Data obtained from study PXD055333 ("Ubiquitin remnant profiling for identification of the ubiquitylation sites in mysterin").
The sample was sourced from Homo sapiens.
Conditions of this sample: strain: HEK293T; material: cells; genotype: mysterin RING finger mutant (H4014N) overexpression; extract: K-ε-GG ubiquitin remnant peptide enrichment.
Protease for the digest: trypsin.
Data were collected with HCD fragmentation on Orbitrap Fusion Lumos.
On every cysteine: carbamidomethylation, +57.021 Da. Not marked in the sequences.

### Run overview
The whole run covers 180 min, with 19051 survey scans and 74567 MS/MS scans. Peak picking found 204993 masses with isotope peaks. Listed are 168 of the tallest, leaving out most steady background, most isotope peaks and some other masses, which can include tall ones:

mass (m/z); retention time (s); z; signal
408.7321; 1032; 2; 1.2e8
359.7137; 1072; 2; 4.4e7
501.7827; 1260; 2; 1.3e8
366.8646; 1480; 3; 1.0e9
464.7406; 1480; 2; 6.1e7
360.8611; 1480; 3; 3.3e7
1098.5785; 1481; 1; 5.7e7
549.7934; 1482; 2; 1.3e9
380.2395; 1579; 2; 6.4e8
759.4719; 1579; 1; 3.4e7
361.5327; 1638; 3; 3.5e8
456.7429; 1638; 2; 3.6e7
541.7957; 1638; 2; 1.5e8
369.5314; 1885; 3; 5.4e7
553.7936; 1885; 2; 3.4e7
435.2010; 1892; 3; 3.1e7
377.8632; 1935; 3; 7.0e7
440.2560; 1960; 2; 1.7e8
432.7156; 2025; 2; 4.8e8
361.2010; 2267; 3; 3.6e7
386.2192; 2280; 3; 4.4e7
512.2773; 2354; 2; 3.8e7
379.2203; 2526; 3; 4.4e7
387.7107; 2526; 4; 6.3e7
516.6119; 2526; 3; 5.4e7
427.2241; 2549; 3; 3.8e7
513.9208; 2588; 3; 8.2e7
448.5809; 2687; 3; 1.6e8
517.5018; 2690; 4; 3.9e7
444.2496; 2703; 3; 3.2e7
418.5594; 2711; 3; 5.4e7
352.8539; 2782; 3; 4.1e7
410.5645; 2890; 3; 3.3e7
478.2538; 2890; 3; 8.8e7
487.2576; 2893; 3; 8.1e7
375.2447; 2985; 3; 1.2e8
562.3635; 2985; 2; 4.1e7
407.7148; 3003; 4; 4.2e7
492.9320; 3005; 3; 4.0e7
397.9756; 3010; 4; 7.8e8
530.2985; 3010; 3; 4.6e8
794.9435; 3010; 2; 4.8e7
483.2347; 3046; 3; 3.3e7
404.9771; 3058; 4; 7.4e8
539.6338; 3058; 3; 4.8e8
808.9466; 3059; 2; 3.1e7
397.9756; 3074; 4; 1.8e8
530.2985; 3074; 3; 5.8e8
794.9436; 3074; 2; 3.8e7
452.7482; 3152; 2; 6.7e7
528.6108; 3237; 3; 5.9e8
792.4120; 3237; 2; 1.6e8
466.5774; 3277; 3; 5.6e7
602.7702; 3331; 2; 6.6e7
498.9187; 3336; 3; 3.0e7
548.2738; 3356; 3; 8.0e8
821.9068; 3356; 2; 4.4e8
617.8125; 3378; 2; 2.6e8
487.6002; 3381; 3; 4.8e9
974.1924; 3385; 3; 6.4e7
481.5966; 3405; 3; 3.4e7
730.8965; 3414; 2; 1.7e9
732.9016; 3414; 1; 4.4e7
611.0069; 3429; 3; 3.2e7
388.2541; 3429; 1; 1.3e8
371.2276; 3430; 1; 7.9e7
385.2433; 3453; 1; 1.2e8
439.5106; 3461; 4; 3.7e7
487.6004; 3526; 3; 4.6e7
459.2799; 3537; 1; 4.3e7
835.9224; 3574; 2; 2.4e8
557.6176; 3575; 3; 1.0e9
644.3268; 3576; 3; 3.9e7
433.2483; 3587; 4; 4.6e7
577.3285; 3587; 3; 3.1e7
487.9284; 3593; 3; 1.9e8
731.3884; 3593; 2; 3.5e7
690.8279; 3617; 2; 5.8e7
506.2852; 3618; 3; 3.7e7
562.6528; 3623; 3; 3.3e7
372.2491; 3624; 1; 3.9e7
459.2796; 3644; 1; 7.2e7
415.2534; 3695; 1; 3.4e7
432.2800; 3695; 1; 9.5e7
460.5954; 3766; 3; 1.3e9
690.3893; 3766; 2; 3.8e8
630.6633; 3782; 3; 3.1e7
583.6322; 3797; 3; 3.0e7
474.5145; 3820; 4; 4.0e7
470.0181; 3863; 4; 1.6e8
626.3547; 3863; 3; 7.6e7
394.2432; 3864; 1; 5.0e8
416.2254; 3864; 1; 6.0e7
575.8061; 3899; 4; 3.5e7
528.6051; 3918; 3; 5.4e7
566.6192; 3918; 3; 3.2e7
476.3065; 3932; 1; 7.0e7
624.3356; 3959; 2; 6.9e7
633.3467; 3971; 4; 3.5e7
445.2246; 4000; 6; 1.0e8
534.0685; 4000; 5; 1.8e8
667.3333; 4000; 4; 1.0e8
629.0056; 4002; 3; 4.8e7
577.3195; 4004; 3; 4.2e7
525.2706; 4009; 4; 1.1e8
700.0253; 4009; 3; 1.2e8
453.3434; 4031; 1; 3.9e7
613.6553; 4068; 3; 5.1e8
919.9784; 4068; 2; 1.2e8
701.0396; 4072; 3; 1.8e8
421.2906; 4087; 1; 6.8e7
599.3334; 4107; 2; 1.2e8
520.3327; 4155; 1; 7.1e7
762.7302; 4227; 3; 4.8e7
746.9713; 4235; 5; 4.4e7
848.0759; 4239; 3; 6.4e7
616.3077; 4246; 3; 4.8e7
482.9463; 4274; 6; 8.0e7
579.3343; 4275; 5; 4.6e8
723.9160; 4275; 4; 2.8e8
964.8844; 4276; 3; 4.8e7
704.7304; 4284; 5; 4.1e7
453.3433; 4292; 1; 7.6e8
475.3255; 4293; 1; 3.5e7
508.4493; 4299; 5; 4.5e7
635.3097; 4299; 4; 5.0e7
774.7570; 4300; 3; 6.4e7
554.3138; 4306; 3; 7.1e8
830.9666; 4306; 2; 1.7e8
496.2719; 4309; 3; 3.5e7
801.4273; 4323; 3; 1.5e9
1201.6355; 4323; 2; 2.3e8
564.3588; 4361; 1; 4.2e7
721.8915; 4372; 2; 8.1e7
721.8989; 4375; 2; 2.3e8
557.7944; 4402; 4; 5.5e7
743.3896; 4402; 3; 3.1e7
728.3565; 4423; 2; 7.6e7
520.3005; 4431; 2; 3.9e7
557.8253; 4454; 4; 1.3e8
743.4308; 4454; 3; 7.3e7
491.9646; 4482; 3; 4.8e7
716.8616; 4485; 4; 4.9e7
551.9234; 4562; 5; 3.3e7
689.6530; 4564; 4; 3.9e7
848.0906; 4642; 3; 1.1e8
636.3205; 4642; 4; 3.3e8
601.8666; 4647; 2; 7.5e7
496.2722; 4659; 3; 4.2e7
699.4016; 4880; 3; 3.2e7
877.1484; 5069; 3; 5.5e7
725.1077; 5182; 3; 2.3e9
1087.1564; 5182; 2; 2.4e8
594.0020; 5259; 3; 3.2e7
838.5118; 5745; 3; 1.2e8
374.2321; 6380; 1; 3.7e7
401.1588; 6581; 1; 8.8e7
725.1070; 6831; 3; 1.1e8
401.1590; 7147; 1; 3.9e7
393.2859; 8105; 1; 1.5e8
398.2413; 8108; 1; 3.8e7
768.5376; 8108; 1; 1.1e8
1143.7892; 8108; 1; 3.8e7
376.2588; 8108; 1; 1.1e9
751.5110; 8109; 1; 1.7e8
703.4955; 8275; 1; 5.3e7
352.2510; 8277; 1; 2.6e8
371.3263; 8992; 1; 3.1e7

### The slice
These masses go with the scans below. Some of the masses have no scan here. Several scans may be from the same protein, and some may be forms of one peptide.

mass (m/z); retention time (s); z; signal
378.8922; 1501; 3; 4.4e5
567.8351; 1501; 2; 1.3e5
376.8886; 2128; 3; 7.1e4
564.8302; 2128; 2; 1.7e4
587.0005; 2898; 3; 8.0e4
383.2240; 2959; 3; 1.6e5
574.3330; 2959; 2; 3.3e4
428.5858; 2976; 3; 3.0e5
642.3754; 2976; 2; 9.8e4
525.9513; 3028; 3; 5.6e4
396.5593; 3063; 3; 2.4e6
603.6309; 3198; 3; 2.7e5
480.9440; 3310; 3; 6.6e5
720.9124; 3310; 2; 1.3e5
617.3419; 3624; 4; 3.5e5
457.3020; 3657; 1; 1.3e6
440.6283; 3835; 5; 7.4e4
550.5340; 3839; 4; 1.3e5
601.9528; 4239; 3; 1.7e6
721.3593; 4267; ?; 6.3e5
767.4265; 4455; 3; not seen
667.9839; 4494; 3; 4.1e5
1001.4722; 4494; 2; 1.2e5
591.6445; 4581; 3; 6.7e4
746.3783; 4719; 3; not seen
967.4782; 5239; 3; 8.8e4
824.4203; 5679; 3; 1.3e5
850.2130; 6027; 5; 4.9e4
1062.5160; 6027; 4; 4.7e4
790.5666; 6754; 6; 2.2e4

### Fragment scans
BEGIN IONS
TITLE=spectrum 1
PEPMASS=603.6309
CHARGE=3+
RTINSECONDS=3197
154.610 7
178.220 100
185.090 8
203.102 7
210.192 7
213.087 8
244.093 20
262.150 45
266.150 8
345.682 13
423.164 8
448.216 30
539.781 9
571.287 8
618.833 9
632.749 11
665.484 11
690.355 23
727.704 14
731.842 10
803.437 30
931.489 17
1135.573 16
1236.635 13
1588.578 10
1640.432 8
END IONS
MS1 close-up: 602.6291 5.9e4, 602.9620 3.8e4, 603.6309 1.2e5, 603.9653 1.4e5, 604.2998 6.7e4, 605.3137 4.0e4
Interpreted peaks:
203.102: a2
213.087: b2-H2O
244.093: int. NE
262.150: y2
345.682: y5^2+
448.216: y4
539.781: y8^2+
690.355: y5
731.842: y12-NH3^2+
803.437: y6
931.489: y7
1135.573: y9
1236.635: y10
Candidate peptides:
1. ETVNETGFQLK(gg)ADSR [99%]
Source protein: Sorting nexin-4 (SNX4, O95219)

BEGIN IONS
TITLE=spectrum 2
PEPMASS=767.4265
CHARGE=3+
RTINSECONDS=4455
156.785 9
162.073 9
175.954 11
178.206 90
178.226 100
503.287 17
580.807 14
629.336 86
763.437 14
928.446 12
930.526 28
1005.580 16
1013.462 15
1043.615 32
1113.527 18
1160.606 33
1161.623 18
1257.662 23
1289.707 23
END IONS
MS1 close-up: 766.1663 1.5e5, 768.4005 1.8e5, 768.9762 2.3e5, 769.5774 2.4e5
Interpreted peaks:
580.807: y10^2+
629.336: y11^2+
930.526: b8
1043.615: b9
1160.606: y10
1257.662: y11
Candidate peptides:
1. KPELVISYLPPGMASK(gg)INTK [35%]
2. KPELVISYLPPGMASKINTK(gg) [20%]
3. none of these [45%]
Localization is not certain.
Source protein: General transcription factor II-I (GTF2I, P78347), if the peptide is right

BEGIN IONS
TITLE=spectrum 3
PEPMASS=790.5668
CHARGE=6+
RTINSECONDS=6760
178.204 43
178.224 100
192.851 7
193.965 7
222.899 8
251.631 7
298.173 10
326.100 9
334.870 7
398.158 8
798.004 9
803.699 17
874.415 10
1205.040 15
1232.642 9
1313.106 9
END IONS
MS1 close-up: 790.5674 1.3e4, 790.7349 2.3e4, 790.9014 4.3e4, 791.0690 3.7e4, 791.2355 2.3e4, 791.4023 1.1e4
Interpreted peaks: none made
Candidate peptides: unassigned

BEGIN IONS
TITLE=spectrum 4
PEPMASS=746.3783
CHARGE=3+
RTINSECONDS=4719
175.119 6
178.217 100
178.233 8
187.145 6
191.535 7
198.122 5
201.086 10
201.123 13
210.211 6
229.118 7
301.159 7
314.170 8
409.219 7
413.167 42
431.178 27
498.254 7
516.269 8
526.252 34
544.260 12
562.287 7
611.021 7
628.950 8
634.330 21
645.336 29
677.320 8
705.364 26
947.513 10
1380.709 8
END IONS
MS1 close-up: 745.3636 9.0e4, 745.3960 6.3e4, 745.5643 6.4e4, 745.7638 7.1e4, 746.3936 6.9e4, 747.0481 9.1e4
Interpreted peaks:
175.119: y1
201.086: b2
314.170: b3
409.219: y3
634.330: y5
705.364: y6
947.513: y7
Candidate peptides:
1. EALLGDTGTGDFLK(gg)APQSFR [90%]
Source protein: Acetyl-coenzyme A transporter 1 (SLC33A1, O00400)

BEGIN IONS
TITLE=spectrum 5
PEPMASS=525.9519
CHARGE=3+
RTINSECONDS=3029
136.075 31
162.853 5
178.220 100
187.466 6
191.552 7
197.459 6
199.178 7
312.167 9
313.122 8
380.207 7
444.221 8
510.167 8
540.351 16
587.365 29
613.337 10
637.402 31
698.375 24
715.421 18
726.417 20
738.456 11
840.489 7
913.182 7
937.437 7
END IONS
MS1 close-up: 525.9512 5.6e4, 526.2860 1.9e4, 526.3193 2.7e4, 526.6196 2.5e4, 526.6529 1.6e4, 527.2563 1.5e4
Interpreted peaks:
136.075: immonium Y
312.167: b6-H2O^2+
380.207: b3-H2O
587.365: y4
698.375: b7
715.421: y5
Candidate peptides:
1. HFLVSGGYQGK(gg)LR [90%]
Source protein: Protein THEMIS2 (THEMIS2, Q5TEJ8)

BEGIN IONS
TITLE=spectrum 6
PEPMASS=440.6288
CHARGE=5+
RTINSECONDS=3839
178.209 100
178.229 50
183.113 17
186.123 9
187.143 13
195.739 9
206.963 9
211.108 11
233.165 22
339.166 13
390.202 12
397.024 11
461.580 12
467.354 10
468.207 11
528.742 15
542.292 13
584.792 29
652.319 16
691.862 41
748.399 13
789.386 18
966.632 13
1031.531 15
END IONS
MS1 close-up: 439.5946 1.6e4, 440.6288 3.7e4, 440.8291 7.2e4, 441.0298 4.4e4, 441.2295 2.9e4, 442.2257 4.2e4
Interpreted peaks:
211.108: b2-H2O
339.166: b3-H2O
390.202: y8^3+
461.580: y10^3+
468.207: b4-H2O
584.792: b10^2+
652.319: y5
691.862: y10^2+
748.399: y11^2+
789.386: y6
1031.531: b9
Candidate peptides:
1. EVQEAFLTLHK(gg)HGCLFR [90%]
Source protein: Alpha-ketoglutarate-dependent dioxygenase FTO (FTO, Q9C0B1)

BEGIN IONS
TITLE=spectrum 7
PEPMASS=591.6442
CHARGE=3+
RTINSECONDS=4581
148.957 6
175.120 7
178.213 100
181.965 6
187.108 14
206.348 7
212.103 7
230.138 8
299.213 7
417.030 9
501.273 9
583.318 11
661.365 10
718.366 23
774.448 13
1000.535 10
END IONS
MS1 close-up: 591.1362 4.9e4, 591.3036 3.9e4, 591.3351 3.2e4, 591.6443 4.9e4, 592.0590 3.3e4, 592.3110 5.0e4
Interpreted peaks:
175.120: y1
661.365: y5
774.448: y6
1000.535: y8
Candidate peptides:
1. NSK(gg)TDIPELELFPR [90%]
Source protein: Ubiquitin carboxyl-terminal hydrolase 32 (USP32, Q8NFA0)

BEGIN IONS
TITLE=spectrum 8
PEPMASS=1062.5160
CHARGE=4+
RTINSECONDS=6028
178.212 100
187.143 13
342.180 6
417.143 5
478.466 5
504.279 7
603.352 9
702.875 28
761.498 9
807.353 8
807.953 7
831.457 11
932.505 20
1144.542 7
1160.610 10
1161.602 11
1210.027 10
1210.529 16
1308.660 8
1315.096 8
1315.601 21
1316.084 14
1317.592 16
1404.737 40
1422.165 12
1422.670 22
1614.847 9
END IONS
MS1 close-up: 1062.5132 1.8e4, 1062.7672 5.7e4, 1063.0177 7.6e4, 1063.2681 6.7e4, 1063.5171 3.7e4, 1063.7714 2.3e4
Interpreted peaks:
187.143: a2
504.279: y4
603.352: y5
702.875: y12^2+
807.953: y14^2+
831.457: y7
932.505: y8
1160.610: y10
1404.737: y12
1422.165: b23^2+
1422.670: b23^2+ 13C
Candidate peptides:
1. TLPADQK(gg)PECRPYWEKDDASMPLPFDLTDIVSELR [35%]
2. TLPADQKPECRPYWEK(gg)DDASMPLPFDLTDIVSELR [25%]
3. none of these [40%]
Localization is not certain.
Source protein: Alpha-ketoglutarate-dependent dioxygenase FTO (FTO, Q9C0B1), if the peptide is right

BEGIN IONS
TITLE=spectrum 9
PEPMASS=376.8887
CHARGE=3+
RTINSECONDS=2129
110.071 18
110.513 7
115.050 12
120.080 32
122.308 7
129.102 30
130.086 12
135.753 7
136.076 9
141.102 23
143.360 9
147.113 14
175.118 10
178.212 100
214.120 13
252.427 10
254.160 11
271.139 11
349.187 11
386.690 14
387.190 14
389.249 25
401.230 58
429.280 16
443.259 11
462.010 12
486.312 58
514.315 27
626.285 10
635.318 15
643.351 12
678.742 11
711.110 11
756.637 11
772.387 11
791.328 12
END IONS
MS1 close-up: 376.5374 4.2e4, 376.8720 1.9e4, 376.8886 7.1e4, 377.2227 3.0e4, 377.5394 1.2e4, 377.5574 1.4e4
Interpreted peaks:
120.080: immonium F
129.102: y1-H2O
130.086: y1-NH3
147.113: y1
254.160: b2
389.249: y2
401.230: b3
486.312: y3
514.315: b4
643.351: b5
Candidate peptides:
1. RPFLEPK(gg)K [99%]
Source protein: General transcription factor II-I (GTF2I, P78347)

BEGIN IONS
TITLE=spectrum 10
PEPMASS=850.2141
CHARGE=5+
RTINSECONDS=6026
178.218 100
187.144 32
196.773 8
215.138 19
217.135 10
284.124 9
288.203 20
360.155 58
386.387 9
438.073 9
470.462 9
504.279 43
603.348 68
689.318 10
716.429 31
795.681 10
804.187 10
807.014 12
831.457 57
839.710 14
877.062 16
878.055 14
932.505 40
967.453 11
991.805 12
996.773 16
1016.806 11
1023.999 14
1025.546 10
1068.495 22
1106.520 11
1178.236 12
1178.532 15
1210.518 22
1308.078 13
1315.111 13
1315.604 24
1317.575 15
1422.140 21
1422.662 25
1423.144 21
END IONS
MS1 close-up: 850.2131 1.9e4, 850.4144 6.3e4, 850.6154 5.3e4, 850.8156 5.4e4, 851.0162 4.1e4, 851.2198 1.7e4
Interpreted peaks:
187.144: a2
215.138: b2
284.124: int. PAD
288.203: y2
360.155: int. PFD
504.279: y4
603.348: y5
689.318: int. PFDLTD
716.429: y6
831.457: y7
932.505: y8
1106.520: b17-NH3^2+
1308.078: b21-H2O^2+
Candidate peptides:
1. TLPADQK(gg)PECRPYWEKDDASMPLPFDLTDIVSELR [40%]
2. TLPADQKPECRPYWEK(gg)DDASMPLPFDLTDIVSELR [20%]
3. none of these [40%]
Localization is not certain.
Source protein: Alpha-ketoglutarate-dependent dioxygenase FTO (FTO, Q9C0B1), if the peptide is right

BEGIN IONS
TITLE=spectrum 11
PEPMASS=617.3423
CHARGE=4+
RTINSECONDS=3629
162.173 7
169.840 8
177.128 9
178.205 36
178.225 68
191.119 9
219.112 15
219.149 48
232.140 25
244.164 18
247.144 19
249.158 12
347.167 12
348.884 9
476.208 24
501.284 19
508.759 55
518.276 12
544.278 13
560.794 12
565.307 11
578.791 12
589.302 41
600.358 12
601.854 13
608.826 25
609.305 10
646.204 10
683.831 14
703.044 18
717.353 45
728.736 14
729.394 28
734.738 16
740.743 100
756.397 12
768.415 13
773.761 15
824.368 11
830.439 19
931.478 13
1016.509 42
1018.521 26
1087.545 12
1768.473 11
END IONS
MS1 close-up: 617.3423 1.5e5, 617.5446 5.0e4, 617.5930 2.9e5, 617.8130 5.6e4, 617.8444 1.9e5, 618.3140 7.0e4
Interpreted peaks:
219.149: a2
247.144: b2
501.284: y4
600.358: y5
703.044: y17^3+
729.394: y6
740.743: y18^3+
773.761: y19^3+
830.439: y7
931.478: y8
1018.521: y9
Candidate peptides:
1. FVIK(gg)RPELLTHSTTEVTQPR [90%]
Source protein: General transcription factor II-I (GTF2I, P78347)

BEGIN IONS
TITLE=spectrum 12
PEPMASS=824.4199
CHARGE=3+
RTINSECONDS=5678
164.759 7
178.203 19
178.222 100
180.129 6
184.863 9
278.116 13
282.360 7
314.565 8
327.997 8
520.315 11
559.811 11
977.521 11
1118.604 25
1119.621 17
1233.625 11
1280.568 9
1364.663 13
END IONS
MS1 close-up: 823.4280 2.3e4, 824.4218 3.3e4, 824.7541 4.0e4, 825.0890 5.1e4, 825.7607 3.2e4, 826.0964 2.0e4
Interpreted peaks:
520.315: y4
559.811: y8^2+
1118.604: y8
1233.625: y9
1364.663: y10
Candidate peptides:
1. AAYNVTLLNFMDPQK(gg)MPYLK [60%]
2. none of these [40%]
Source protein: Alpha-ketoglutarate-dependent dioxygenase FTO (FTO, Q9C0B1), if the peptide is right

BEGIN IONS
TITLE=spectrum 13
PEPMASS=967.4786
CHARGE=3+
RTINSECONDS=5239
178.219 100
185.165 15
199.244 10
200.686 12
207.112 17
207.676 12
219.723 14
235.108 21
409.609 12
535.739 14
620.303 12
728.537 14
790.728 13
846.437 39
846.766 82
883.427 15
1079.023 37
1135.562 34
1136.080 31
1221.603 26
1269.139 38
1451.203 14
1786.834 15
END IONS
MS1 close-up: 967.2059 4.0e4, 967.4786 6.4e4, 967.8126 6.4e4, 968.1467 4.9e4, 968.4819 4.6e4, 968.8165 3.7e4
Interpreted peaks:
207.112: a2
235.108: b2
846.437: y20^3+
846.766: y20^3+ 13C
1079.023: y16^2+
1135.562: y17^2+
1221.603: y9
1269.139: y20^2+
1786.834: y14
Candidate peptides:
1. SFEPAVLK(gg)QGEEIHNEVEFEWLR [90%]
Source protein: Alpha-ketoglutarate-dependent dioxygenase FTO (FTO, Q9C0B1)

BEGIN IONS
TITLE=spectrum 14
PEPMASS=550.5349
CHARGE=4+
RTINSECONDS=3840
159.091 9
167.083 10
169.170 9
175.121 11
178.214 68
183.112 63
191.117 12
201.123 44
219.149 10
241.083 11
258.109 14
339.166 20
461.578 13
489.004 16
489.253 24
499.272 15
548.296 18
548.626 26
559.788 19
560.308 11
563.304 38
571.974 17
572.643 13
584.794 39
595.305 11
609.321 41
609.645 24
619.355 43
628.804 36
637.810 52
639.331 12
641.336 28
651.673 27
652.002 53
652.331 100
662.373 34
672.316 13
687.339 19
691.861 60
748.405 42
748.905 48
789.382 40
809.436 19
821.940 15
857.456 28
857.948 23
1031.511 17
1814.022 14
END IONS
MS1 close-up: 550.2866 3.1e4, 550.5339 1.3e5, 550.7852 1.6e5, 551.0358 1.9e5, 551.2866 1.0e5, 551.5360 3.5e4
The same neutral mass as scan 6, in a different charge state and at about the same time. The peaks in common include scan 6's y5, y6, y10^2+, y10^3+ and y11^2+.
Interpreted peaks:
175.121: y1
201.123: a2
339.166: b3-H2O
461.578: y10^3+
499.272: y11^3+
548.296: y12^3+
548.626: y12^3+ 13C
571.974: y13^3+
595.305: y4
641.336: y9^2+
652.331: y5
691.861: y10^2+
748.405: y11^2+
748.905: y11^2+ 13C
789.382: y6
821.940: y12^2+
857.456: y13^2+
1031.511: y7
Candidate peptides:
1. EVQEAFLTLHK(gg)HGCLFR [98%]
Source protein: Alpha-ketoglutarate-dependent dioxygenase FTO (FTO, Q9C0B1)

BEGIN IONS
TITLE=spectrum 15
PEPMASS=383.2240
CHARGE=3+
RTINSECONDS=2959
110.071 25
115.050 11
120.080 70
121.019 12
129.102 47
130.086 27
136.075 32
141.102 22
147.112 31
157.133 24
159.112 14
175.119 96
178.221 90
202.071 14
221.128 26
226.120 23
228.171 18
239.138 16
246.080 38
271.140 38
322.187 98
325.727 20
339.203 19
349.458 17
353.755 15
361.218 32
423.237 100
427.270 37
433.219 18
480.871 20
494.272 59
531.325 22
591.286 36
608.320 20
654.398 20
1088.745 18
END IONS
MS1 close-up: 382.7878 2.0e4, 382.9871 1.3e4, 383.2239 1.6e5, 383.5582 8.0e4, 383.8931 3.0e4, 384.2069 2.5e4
Interpreted peaks:
120.080: immonium F
175.119: y1
322.187: y2
339.203: b2-NH3
423.237: y3
427.270: b3
494.272: y4
591.286: y5-NH3
608.320: y5
654.398: b5
Candidate peptides:
1. LK(gg)ALNATFR [99%]
Source protein: Sorting nexin-4 (SNX4, O95219)

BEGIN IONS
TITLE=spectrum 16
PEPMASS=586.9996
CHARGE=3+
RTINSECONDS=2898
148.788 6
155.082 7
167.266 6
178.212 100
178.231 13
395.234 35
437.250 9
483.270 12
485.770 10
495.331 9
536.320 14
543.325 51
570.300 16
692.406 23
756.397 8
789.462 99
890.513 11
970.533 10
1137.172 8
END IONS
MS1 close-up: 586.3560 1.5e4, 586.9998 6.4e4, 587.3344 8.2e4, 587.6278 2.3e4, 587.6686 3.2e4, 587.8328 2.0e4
Interpreted peaks:
155.082: int. PG
395.234: y7^2+
437.250: y3
485.770: b7^2+
536.320: y4
692.406: y6
756.397: b5
789.462: y7
890.513: y8
970.533: b7
Candidate peptides:
1. K(gg)KQEQLTPGVVYVR [70%]
2. KK(gg)QEQLTPGVVYVR [20%]
Localization is not certain.
Source protein: MKI67 FHA domain-interacting nucleolar phosphoprotein (NIFK, Q9BYG3)

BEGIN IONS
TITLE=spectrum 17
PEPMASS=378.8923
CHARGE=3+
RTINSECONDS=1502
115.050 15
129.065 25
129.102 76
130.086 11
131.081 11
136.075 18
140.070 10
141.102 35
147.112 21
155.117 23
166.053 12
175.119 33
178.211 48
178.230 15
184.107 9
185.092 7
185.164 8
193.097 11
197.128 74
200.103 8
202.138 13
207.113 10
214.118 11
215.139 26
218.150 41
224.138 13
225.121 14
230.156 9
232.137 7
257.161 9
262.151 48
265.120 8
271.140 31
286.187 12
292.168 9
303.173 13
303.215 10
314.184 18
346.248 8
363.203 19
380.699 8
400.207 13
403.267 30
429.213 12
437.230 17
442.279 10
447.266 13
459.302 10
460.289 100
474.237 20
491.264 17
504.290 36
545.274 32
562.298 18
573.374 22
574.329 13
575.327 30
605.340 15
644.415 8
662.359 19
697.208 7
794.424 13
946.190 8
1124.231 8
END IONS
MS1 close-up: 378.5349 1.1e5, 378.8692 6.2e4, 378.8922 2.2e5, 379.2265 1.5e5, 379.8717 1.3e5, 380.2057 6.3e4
Interpreted peaks:
129.102: y1-H2O
130.086: y1-NH3
136.075: immonium Y
147.112: y1
218.150: y2
271.140: int. AQA
292.168: b2
363.203: b3
442.279: y3-H2O
460.289: y3
474.237: b4-NH3
491.264: b4
545.274: b5-NH3
562.298: b5
573.374: y4
644.415: y5
Candidate peptides:
1. KYAQAIK(gg)AK [99%]
Source protein: General transcription factor II-I (GTF2I, P78347)

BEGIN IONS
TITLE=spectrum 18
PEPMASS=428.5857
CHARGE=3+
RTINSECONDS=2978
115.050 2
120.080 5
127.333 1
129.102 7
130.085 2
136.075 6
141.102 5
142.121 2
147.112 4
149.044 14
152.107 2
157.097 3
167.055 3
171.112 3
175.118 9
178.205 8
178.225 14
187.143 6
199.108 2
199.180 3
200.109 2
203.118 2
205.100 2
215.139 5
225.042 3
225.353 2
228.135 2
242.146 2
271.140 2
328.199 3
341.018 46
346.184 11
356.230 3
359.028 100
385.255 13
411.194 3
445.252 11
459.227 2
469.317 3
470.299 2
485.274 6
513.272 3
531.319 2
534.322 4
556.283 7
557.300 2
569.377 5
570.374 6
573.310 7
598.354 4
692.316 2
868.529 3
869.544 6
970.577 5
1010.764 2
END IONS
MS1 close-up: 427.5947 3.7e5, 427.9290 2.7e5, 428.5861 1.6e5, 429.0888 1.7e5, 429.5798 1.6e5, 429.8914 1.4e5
Interpreted peaks:
175.118: y1
215.139: a2
346.184: y3
356.230: b5^2+
445.252: y4
485.274: b3
556.283: y5-NH3
573.310: y5
598.354: b4
Candidate peptides:
1. LEK(gg)IIQVGNR [99%]
Source protein: General transcription factor II-I (GTF2I, P78347)

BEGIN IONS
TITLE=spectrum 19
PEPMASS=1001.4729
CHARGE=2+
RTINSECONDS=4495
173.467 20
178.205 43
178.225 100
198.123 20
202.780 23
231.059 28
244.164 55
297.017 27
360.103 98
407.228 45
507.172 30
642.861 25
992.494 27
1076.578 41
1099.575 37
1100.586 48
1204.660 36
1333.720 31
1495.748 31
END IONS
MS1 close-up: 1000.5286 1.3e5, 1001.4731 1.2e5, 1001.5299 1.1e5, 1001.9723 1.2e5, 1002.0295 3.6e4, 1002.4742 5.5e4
Interpreted peaks:
231.059: b2
244.164: y2
360.103: b3
407.228: y3
507.172: b4
1076.578: y7
1204.660: y8
1495.748: y10
Candidate peptides:
1. DDEFYQQWQLK(gg)YPK [99%]
Source protein: Alpha-ketoglutarate-dependent dioxygenase FTO (FTO, Q9C0B1)

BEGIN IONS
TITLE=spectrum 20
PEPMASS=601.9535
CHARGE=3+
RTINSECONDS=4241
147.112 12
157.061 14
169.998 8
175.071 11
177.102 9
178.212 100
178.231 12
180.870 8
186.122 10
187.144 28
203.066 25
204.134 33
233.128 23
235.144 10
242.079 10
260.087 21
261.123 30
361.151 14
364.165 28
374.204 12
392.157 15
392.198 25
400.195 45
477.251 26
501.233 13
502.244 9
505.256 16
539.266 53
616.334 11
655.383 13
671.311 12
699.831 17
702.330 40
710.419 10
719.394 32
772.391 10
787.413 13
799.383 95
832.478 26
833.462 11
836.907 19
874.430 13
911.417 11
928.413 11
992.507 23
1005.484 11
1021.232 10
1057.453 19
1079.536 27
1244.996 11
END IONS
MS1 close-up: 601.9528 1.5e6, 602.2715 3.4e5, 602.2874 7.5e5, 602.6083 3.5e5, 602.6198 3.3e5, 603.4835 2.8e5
Interpreted peaks:
147.112: y1
186.122: y2-H2O
204.134: y2
364.165: a3
392.157: b3
392.198: y4
400.195: y7^2+
477.251: a4
501.233: int. K(gg)EE
505.256: b4
539.266: y5
702.330: y6
799.383: y7
836.907: y13^2+
874.430: int. PYLK(gg)EE
928.413: y8
1005.484: b7
1057.453: y9
Candidate peptides:
1. MPYLK(gg)EEPYFGMGK [99%]
Source protein: Alpha-ketoglutarate-dependent dioxygenase FTO (FTO, Q9C0B1)

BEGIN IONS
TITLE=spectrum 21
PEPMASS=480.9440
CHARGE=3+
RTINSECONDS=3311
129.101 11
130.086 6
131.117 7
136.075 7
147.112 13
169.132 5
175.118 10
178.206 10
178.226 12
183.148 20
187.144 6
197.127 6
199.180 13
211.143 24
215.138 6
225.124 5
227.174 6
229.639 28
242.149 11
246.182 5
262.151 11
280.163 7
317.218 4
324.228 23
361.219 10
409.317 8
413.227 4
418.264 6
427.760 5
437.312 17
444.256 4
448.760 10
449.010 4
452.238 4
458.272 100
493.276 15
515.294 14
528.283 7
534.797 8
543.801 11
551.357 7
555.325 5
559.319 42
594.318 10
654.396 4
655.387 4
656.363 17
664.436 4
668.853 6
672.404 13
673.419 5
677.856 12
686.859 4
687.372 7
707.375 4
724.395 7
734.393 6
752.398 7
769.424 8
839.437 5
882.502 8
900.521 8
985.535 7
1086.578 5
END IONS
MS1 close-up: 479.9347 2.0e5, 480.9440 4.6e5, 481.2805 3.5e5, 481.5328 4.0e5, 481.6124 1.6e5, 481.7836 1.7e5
Interpreted peaks:
169.132: int. PV-CO
175.118: y1
187.144: int. LT-CO
197.127: int. PV
199.180: int. LL-CO
215.138: int. LT
225.124: b2-NH3
227.174: int. LL
229.639: y4^2+
242.149: b2
262.151: y2
280.163: y5^2+
361.219: y3
458.272: y4
559.319: y5
654.396: y6-H2O
672.404: y6
752.398: b6-NH3
769.424: b6
882.502: b7
900.521: y8
Candidate peptides:
1. IQGK(gg)DLLTPVSR [99%]
Source protein: Alpha-ketoglutarate-dependent dioxygenase FTO (FTO, Q9C0B1)

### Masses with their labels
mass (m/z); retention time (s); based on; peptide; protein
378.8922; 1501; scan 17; KYAQAIK(gg)AK; GTF2I
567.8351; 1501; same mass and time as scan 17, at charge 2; KYAQAIK(gg)AK; GTF2I
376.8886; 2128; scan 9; RPFLEPK(gg)K; GTF2I
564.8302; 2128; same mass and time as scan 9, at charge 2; RPFLEPK(gg)K; GTF2I
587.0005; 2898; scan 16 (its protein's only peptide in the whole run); K(gg)KQEQLTPGVVYVR (site uncertain); NIFK (rests on one peptide)
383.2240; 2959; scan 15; LK(gg)ALNATFR; SNX4
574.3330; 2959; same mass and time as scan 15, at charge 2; LK(gg)ALNATFR; SNX4
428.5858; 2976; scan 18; LEK(gg)IIQVGNR; GTF2I
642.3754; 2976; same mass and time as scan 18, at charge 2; LEK(gg)IIQVGNR; GTF2I
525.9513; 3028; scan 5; HFLVSGGYQGK(gg)LR; THEMIS2
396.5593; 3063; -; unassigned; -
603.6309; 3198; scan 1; ETVNETGFQLK(gg)ADSR; SNX4
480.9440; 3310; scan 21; IQGK(gg)DLLTPVSR; FTO
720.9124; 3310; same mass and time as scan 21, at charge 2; IQGK(gg)DLLTPVSR; FTO
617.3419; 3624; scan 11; FVIK(gg)RPELLTHSTTEVTQPR; GTF2I
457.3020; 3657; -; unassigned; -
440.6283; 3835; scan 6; EVQEAFLTLHK(gg)HGCLFR; FTO
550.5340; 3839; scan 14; EVQEAFLTLHK(gg)HGCLFR; FTO
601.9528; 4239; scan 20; MPYLK(gg)EEPYFGMGK; FTO
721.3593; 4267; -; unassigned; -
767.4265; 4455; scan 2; KPELVISYLPPGMASK(gg)INTK (only a guess); GTF2I, if the peptide is right
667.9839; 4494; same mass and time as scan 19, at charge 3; DDEFYQQWQLK(gg)YPK; FTO
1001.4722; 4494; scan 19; DDEFYQQWQLK(gg)YPK; FTO
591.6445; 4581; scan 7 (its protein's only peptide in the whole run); NSK(gg)TDIPELELFPR; USP32 (rests on one peptide)
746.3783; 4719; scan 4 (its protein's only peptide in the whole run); EALLGDTGTGDFLK(gg)APQSFR; SLC33A1 (rests on one peptide)
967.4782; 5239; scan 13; SFEPAVLK(gg)QGEEIHNEVEFEWLR; FTO
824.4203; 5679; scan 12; AAYNVTLLNFMDPQK(gg)MPYLK (uncertain); FTO, if the peptide is right
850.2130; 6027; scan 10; TLPADQK(gg)PECRPYWEKDDASMPLPFDLTDIVSELR (only a guess); FTO, if the peptide is right
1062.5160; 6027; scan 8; TLPADQK(gg)PECRPYWEKDDASMPLPFDLTDIVSELR (only a guess); FTO, if the peptide is right
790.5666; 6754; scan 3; unassigned; -

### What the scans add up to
- Scans 1 and 15: 2 peptides of Sorting nexin-4 (SNX4, O95219). These scans cover residues 189-212 of its 450 residues.
- Scans 6, 13, 14, 19, 20 and 21: 5 peptides of Alpha-ketoglutarate-dependent dioxygenase FTO (FTO, Q9C0B1). These scans cover residues 35-48, 64-80, 85-96, 212-225 and 358-380 of its 505 residues. Scans 8, 10 and 12 may belong here too.
- Scans 9, 11, 17 and 18: 4 peptides of General transcription factor II-I (GTF2I, P78347). These scans cover residues 186-193, 372-380, 524-533 and 536-555 of its 998 residues. Scan 2 may belong here too.